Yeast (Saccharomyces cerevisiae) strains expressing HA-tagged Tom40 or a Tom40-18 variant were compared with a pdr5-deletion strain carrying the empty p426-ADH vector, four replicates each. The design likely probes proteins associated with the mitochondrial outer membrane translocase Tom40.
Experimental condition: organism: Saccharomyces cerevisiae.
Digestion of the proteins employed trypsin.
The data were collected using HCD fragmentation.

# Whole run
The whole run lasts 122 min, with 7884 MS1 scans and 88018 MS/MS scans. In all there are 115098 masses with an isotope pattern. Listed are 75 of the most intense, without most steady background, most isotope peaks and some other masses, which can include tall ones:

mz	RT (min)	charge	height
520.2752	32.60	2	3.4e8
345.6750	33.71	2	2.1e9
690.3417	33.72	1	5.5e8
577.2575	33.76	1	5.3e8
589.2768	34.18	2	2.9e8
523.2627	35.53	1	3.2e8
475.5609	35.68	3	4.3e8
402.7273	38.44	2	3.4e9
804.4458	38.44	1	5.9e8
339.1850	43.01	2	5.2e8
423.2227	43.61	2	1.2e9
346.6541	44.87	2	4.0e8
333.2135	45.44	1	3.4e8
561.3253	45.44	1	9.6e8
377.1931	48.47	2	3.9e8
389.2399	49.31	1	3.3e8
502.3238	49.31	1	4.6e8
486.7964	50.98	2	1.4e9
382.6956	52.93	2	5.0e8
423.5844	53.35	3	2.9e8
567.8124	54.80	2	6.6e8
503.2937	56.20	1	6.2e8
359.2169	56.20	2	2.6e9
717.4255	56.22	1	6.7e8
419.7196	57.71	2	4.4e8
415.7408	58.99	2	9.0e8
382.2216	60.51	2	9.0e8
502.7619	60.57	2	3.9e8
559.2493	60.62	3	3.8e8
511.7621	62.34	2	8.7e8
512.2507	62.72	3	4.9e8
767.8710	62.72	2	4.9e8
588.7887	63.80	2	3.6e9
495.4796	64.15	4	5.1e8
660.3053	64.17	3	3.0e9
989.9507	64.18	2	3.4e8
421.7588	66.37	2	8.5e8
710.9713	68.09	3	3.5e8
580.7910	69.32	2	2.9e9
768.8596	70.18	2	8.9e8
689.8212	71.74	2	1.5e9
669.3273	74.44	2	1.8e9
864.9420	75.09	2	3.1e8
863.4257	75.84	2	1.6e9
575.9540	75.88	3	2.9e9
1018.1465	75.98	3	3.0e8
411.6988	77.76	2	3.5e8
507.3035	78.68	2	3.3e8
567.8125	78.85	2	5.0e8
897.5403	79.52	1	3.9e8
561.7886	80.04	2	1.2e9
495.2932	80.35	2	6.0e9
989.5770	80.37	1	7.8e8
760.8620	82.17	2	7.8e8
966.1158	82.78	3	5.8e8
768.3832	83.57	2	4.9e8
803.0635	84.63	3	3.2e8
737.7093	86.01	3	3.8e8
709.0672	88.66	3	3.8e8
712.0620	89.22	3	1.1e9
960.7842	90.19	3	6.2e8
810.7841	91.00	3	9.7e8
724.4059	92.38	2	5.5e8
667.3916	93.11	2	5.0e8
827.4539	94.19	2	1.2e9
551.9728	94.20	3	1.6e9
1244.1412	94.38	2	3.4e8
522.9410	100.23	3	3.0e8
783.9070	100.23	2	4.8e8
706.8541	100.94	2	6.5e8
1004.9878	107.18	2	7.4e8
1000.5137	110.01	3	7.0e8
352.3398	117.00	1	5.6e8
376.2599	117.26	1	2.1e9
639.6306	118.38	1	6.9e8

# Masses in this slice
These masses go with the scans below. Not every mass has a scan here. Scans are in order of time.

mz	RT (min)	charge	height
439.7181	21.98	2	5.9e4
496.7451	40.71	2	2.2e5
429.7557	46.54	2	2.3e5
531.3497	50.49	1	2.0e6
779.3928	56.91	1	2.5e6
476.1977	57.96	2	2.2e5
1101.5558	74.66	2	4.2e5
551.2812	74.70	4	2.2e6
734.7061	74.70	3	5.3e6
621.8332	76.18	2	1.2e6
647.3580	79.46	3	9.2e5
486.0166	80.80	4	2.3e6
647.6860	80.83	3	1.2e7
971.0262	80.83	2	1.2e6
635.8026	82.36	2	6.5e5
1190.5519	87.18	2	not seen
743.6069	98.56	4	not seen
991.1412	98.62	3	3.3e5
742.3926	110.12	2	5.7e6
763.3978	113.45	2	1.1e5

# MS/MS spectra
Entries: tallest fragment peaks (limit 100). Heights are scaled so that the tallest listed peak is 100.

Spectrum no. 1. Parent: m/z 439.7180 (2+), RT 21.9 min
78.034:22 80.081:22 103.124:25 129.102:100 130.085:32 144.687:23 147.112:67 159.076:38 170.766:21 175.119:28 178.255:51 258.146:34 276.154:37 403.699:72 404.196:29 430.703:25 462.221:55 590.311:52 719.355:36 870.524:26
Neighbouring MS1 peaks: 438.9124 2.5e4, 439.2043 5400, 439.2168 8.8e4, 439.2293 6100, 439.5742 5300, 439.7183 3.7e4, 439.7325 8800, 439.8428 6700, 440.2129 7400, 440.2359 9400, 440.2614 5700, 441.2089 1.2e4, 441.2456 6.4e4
Possible peptides:
  ASEKGEEK picked at isotope +1 (very likely, 90%)
  ASEKDAEK picked at isotope +1 (long shot, 10%)
More than one peptide fits the precursor and some of the fragments.
Matched peaks for the first candidate:
- y1, 147.112
- y2, 276.154
- y4, 462.221
- y5, 590.311
- y6, 719.355
- y7(2+), 403.699
- b2, 159.076
- y1-18, 129.102
- y1-17, 130.085
- y2-18, 258.146
- p-17(2+), 430.703

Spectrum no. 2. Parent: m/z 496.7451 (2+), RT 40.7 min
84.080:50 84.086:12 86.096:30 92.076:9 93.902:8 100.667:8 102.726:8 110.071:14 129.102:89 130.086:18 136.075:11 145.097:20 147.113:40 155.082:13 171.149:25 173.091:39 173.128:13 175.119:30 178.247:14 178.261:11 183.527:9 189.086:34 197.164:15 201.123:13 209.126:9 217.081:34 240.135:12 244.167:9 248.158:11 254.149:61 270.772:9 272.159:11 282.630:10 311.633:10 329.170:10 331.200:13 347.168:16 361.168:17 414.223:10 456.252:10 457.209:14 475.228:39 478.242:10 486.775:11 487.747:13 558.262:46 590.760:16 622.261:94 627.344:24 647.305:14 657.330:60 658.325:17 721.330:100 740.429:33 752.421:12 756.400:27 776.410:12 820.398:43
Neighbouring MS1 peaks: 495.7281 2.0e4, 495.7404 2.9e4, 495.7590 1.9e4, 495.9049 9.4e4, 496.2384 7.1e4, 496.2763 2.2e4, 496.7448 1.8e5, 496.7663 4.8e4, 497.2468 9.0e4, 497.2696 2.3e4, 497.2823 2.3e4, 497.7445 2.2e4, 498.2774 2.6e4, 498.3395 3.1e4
Possible peptides:
  ATVVM(ox)QGDR (near certain, 99%)
Matched peaks:
- y1, 175.119
- y3, 347.168
- y4, 475.228
- y5, 622.261
- y5(2+), 311.633
- y6, 721.330
- y6(2+), 361.168
- y7, 820.398
- b2, 173.091
- b3, 272.159
- y4-18, 457.209
- y5-64, 558.262
- y6-64, 657.330
- y6-64(2+), 329.170
- y7-64, 756.400
- b2-18, 155.082
- b3-18, 254.149
- a2, 145.097
- a3, 244.167

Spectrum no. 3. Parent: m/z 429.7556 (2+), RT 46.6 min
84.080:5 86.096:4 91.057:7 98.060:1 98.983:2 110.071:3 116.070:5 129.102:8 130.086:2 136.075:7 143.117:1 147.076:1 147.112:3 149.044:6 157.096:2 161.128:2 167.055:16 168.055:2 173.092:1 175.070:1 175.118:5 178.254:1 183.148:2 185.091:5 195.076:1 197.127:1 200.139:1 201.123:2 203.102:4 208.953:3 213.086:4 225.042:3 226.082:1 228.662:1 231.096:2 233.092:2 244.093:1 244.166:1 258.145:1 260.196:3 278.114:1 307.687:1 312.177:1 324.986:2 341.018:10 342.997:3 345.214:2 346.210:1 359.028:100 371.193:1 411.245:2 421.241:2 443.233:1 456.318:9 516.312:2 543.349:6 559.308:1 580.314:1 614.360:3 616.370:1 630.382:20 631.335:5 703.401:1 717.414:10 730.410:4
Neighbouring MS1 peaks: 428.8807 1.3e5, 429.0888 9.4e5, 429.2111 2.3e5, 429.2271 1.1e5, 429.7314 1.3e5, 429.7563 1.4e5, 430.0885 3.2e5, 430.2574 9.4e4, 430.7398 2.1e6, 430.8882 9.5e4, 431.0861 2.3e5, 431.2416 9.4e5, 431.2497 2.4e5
Possible peptides:
  KVDEVIR (very likely, 90%)
Matched peaks:
- y1, 175.118
- y4, 516.312
- y5, 631.335
- y6, 730.410
- p-17(2+), 421.241
- immonium K-17, 84.080
- immonium L/I, 86.096

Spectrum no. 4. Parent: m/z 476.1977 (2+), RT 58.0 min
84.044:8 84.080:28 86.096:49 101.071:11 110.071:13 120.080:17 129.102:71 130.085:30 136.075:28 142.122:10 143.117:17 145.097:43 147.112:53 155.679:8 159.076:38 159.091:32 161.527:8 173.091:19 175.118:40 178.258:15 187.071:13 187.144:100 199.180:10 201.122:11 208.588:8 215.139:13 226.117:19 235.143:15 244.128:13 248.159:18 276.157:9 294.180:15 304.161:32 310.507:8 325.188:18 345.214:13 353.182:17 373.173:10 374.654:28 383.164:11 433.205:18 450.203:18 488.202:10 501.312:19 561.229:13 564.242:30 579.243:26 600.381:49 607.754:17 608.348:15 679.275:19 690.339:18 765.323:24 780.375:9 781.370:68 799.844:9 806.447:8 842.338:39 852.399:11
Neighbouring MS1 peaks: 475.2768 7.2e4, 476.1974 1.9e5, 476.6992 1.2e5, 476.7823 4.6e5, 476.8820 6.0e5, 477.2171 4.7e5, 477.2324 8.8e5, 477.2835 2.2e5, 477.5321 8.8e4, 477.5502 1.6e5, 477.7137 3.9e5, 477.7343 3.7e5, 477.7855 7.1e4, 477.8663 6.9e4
Possible peptides:
  DAWEC[+71.0371]EK (very likely, 85%)
Matched peaks:
- y1, 147.112
- y2, 276.157
- y3, 450.203
- y4, 579.243
- y5, 765.323
- y5(2+), 383.164
- b2, 187.071
- y1-18, 129.102
- y1-17, 130.085
- y4-18, 561.229
- y5-17(2+), 374.654
- a2, 159.076
- immonium E-18, 84.044
- immonium K-17, 84.080
- immonium W, 159.091

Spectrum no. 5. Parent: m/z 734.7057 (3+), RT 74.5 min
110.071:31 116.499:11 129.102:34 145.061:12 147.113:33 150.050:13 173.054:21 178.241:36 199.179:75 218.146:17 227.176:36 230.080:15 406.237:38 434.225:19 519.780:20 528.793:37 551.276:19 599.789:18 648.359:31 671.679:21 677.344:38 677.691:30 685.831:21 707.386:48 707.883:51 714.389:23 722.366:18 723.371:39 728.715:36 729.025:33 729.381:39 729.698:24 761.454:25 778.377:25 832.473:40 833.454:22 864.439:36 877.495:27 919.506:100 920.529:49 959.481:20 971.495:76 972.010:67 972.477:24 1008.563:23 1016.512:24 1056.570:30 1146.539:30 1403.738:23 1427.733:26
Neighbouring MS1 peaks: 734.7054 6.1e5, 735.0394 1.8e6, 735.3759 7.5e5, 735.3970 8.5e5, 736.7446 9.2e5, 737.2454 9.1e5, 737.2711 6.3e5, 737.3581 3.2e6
Possible peptides:
  GDGSDQTKPLFHSAILETSAK (near certain, 99%)
Matched peaks:
- y1, 147.113
- y2, 218.146
- y4, 406.237
- y6, 648.359
- y7, 761.454
- y8, 832.473
- y9, 919.506
- y10, 1056.570
- y10(2+), 528.793
- y13(2+), 707.386
- b2, 173.054
- b3, 230.080
- b11, 1146.539
- b13(2+), 685.831
- y1-18, 129.102
- y10-18(2+), 519.780
- a2, 145.061
- p-18(3+), 728.715
- p-17(3+), 729.025
- immonium H, 110.071
- y13(2+) iso1, 707.883

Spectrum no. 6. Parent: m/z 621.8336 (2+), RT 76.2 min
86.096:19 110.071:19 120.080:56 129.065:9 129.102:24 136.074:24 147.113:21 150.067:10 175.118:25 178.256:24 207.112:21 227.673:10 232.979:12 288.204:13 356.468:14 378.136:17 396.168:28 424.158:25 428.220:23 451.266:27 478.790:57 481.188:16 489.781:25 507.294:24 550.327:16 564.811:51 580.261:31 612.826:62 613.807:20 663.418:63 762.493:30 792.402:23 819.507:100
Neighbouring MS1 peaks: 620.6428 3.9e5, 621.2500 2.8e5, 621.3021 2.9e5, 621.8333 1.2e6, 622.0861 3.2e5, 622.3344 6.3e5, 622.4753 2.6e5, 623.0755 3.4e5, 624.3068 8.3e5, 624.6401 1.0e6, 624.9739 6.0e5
Possible peptides:
  GGN(deam)GHGVIVYLR (near certain, 98%)
Matched peaks:
- y1, 175.118
- y2, 288.204
- y3, 451.266
- y4, 550.327
- y5, 663.418
- y6, 762.493
- y7, 819.507
- y8(2+), 478.790
- y9(2+), 507.294
- y10(2+), 564.811
- b5, 424.158
- b6, 481.188
- b9, 792.402
- p-18(2+), 612.826
- immonium L/I, 86.096
- immonium H, 110.071
- immonium Y, 136.074

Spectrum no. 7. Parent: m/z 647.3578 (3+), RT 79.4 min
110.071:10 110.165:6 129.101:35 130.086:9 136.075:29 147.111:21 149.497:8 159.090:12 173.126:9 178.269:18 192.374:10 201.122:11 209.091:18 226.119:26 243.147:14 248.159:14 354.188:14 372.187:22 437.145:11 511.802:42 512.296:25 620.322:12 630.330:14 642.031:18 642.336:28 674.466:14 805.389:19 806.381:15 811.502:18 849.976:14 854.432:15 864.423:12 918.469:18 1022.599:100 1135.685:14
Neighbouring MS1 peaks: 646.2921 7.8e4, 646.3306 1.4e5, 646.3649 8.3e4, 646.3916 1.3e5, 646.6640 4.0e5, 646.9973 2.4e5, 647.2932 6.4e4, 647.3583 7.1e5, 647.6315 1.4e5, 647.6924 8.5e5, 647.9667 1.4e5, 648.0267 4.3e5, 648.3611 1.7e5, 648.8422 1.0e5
Possible peptides:
  NKEVNGYIPNHLISLTK (very likely, 90%)
Matched peaks:
- y1, 147.111
- y2, 248.159
- y7, 811.502
- y9, 1022.599
- y9(2+), 511.802
- y10, 1135.685
- b2, 243.147
- b3, 372.187
- b7, 805.389
- b8, 918.469
- y1-18, 129.101
- y1-17, 130.086
- b2-17, 226.119
- internal IS, 201.122
- immonium H, 110.071
- immonium Y, 136.075

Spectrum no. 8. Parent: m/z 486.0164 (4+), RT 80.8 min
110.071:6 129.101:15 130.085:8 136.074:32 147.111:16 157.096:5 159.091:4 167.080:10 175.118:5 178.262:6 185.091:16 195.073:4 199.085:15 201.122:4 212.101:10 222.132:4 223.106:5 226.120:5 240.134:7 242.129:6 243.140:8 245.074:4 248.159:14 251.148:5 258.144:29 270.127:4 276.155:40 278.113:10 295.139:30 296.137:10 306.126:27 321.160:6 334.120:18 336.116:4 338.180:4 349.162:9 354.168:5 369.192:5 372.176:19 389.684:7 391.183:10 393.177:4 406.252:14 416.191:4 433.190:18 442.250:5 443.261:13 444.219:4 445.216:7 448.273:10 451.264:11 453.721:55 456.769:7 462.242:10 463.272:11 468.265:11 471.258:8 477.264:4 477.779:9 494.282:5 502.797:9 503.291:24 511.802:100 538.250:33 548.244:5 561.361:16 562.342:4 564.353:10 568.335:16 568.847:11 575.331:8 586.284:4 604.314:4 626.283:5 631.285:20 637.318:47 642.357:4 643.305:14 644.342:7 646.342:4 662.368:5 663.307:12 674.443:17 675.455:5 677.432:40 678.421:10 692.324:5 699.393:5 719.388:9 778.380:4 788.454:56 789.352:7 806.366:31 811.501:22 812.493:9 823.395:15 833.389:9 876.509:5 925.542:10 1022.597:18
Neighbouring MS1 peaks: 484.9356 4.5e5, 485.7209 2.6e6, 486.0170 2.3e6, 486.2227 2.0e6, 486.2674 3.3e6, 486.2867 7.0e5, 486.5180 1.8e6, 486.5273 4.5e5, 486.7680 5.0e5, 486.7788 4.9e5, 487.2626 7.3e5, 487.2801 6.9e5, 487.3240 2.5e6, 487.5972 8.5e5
Compared with scan 7, this peptide measures about 0.98 Da heavier. The peaks in common include scan 7's y1, y2, y7, y9 and y9(2+). Moved by the same mass: scan 7's b7 to 806.366.
Possible peptides:
  NKEVN(deam)GYIPNHLISLTK (near certain, 98%)
Matched peaks:
- y1, 147.111
- y2, 248.159
- y4, 448.273
- y5, 561.361
- y6, 674.443
- y7, 811.501
- y7(2+), 406.252
- y8, 925.542
- y8(2+), 463.272
- y9, 1022.597
- y9(2+), 511.802
- y10(2+), 568.335
- b4, 471.258
- b5, 586.284
- b6, 643.305
- b7, 806.366
- y1-18, 129.101
- y1-17, 130.085
- y9-18(2+), 502.797
- y9-17(2+), 503.291
- b2-17, 226.120
- b6-17, 626.283
- b7-17, 789.352
- a4, 443.261
- internal N(deam)GY, 336.116
- internal PNH, 349.162
- internal HLIS, 451.264
- internal IPNH, 462.242
- internal PNHLI, 575.331
- immonium H, 110.071
- immonium Y, 136.074

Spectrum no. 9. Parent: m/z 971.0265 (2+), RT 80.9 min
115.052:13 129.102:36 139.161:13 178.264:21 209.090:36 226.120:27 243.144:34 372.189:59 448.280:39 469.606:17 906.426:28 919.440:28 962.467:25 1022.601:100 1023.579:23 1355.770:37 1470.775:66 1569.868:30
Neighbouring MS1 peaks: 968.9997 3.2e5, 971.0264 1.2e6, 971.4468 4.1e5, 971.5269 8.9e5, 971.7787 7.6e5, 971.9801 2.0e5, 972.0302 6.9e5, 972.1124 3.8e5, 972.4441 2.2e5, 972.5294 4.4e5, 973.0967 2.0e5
Compared with scan 7, this peptide measures about 0.99 Da heavier. Shared peaks include scan 7's b2, b3 and y9. Shifted by that mass: that scan's b8 to 919.440.
Possible peptides:
  NKEVN(deam)GYIPNHLISLTK (very likely, 90%)
Matched peaks:
- y4, 448.280
- y9, 1022.601
- y12, 1355.770
- y13, 1470.775
- y14, 1569.868
- b2, 243.144
- b3, 372.189
- b8, 919.440
- y1-18, 129.102
- b2-17, 226.120

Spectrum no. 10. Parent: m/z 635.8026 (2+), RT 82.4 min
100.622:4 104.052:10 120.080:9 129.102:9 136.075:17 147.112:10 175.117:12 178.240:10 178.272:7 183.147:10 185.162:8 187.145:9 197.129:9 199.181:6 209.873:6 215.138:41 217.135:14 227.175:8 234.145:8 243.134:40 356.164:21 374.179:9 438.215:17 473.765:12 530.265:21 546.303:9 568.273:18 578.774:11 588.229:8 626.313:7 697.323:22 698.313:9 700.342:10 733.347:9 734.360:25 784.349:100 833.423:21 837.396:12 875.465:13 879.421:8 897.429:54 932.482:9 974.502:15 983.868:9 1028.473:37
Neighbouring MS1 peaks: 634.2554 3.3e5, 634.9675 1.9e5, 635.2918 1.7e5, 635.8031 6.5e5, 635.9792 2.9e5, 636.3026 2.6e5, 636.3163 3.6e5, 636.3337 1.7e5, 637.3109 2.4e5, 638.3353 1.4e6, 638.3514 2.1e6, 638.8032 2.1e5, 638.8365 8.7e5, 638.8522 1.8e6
Possible peptides:
  ELMLSEYTER (near certain, 99%)
Matched peaks:
- y1, 175.117
- y4, 568.273
- y5, 697.323
- y6, 784.349
- y7, 897.429
- y8, 1028.473
- b2, 243.134
- b3, 374.179
- y7-18, 879.421
- b3-18, 356.164
- a2, 215.138
- immonium M, 104.052
- immonium Y, 136.075

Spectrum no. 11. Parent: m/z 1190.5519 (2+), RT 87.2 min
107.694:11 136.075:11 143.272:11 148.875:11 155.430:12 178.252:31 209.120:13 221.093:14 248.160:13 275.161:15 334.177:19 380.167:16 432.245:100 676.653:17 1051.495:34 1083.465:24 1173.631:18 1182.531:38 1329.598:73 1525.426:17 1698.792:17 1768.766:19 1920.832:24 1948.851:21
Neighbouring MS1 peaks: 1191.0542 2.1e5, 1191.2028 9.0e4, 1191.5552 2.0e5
Possible peptides:
  (pyro)-QVDDEDRLEVFPANSSYPSTK (very likely, 90%)
Matched peaks:
- y2, 248.160
- y4, 432.245
- y10, 1051.495
- b9, 1083.465
- b10, 1182.531
- b11, 1329.598
- b17, 1948.851
- b16-17, 1768.766
- immonium Y, 136.075

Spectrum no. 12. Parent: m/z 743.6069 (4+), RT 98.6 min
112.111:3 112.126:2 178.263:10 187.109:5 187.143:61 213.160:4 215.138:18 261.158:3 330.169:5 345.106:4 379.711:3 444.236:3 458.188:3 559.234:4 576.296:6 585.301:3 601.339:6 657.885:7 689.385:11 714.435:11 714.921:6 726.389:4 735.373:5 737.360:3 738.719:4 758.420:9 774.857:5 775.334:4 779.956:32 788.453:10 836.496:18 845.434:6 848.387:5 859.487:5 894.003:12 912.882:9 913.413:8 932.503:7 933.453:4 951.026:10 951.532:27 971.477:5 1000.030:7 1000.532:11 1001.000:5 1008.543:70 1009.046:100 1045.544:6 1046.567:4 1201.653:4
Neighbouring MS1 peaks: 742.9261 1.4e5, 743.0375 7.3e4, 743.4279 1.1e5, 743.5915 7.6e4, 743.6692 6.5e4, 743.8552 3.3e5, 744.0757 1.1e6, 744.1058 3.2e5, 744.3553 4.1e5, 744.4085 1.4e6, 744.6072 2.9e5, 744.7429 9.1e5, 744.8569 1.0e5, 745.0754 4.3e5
Possible peptides:
  TLYHNLEFHYNDFESTTAVLDSINK (very likely, 90%)
Matched peaks:
- y2, 261.158
- y5, 576.296
- y6, 689.385
- y7, 788.453
- y8, 859.487
- b2, 215.138
- y4-17, 444.236
- a2, 187.143

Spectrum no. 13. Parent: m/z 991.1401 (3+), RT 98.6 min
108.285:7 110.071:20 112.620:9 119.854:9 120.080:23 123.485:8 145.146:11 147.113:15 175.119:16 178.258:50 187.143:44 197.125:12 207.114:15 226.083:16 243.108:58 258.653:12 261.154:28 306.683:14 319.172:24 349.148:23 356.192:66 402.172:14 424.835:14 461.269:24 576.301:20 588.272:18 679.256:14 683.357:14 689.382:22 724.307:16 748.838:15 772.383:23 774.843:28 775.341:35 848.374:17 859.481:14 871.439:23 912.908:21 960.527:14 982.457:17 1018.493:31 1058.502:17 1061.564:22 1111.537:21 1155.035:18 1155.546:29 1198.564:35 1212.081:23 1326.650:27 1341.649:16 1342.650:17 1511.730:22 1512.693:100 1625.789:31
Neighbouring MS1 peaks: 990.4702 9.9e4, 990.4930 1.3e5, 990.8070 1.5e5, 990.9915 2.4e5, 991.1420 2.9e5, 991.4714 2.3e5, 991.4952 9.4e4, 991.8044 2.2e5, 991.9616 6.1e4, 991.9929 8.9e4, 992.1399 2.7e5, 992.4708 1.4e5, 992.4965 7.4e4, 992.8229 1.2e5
Same neutral mass as scan 12, at another charge and at about the same time. Recurring here: scan 12's y2, y5, y6 and y8.
Possible peptides:
  TLYHNLEFHYNDFESTTAVLDSINK (very likely, 90%)
Matched peaks:
- y1, 147.113
- y2, 261.154
- y4, 461.269
- y5, 576.301
- y6, 689.382
- y8, 859.481
- y9, 960.527
- y10, 1061.564
- b7, 871.439
- b8, 1018.493
- b9, 1155.546
- b20(2+), 1198.564
- b2-18, 197.125
- a2, 187.143
- immonium H, 110.071
- immonium F, 120.080

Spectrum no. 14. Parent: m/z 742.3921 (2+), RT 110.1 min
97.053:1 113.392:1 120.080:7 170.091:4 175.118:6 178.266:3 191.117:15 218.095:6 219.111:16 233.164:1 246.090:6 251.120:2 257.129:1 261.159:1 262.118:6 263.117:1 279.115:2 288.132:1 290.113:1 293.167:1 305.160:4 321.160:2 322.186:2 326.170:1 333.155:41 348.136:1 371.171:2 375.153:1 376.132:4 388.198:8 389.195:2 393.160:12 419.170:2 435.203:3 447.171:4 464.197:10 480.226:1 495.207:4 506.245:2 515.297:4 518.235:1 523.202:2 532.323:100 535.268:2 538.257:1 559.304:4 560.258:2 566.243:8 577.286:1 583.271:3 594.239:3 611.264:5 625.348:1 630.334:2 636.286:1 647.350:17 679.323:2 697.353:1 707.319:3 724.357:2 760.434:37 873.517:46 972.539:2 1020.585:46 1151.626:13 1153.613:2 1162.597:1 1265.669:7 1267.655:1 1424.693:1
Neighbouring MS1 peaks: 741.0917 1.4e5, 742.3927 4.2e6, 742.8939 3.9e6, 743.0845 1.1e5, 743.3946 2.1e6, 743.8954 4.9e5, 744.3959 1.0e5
Possible peptides:
  AFNMFILDPIFR (near certain, 99%)
Matched peaks:
- y1, 175.118
- y2, 322.186
- y4, 532.323
- y5, 647.350
- y6, 760.434
- y7, 873.517
- y8, 1020.585
- y9, 1151.626
- y10, 1265.669
- b2, 219.111
- b3, 333.155
- b4, 464.197
- b5, 611.264
- b10, 1162.597
- y4-17, 515.297
- b4-17, 447.171
- b5-17, 594.239
- b6-17, 707.319
- a2, 191.117
- a3, 305.160
- a5, 583.271
- internal NM-28, 218.095
- internal FI-28, 233.164
- internal NM, 246.090
- internal MF-28, 251.120
- internal FI, 261.159
- internal FN, 262.118
- internal MF, 279.115
- internal LDP, 326.170
- internal FNM, 393.160
- internal NMFI, 506.245
- immonium F, 120.080

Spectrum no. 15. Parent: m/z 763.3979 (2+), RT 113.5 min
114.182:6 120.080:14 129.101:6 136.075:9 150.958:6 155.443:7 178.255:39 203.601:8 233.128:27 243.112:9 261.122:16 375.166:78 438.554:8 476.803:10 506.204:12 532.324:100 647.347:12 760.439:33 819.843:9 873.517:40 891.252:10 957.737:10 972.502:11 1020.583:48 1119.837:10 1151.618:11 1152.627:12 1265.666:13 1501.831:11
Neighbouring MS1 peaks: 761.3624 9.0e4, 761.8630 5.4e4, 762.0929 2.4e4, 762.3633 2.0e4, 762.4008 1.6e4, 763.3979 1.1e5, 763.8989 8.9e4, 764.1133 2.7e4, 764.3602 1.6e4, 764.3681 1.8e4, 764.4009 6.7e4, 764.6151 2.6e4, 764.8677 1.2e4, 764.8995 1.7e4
Against scan 14, this peptide measures about 42.01 Da heavier. The peaks in common include scan 14's y4, y5, y6, y7, y8, y9 and y10. Moved by the same mass: scan 14's b2 to 261.122, b3 to 375.166, b4 to 506.204.
Possible peptides:
  (ac)-AFNMFILDPIFR (very likely, 85%)
Matched peaks:
- y4, 532.324
- y5, 647.347
- y6, 760.439
- y7, 873.517
- y8, 1020.583
- y9, 1151.618
- y10, 1265.666
- b2, 261.122
- b3, 375.166
- b4, 506.204
- b2-18, 243.112
- a2, 233.128
- immonium F, 120.080
- y9 iso1, 1152.627

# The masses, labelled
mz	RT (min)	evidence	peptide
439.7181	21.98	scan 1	ASEKGEEK picked at isotope +1
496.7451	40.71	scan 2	ATVVM(ox)QGDR
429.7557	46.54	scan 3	KVDEVIR
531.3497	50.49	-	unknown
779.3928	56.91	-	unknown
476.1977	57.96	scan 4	DAWEC[+71.0371]EK
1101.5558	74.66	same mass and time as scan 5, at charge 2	GDGSDQTKPLFHSAILETSAK
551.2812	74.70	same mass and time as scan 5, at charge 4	GDGSDQTKPLFHSAILETSAK
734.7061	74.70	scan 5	GDGSDQTKPLFHSAILETSAK
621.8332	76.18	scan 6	GGN(deam)GHGVIVYLR
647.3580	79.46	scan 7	NKEVNGYIPNHLISLTK
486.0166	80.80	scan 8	NKEVN(deam)GYIPNHLISLTK
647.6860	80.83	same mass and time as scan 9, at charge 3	NKEVN(deam)GYIPNHLISLTK
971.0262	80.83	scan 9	NKEVN(deam)GYIPNHLISLTK
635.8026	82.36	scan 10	ELMLSEYTER
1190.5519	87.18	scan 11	(pyro)-QVDDEDRLEVFPANSSYPSTK
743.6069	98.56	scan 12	TLYHNLEFHYNDFESTTAVLDSINK
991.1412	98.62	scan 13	TLYHNLEFHYNDFESTTAVLDSINK
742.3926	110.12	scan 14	AFNMFILDPIFR
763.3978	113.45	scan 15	(ac)-AFNMFILDPIFR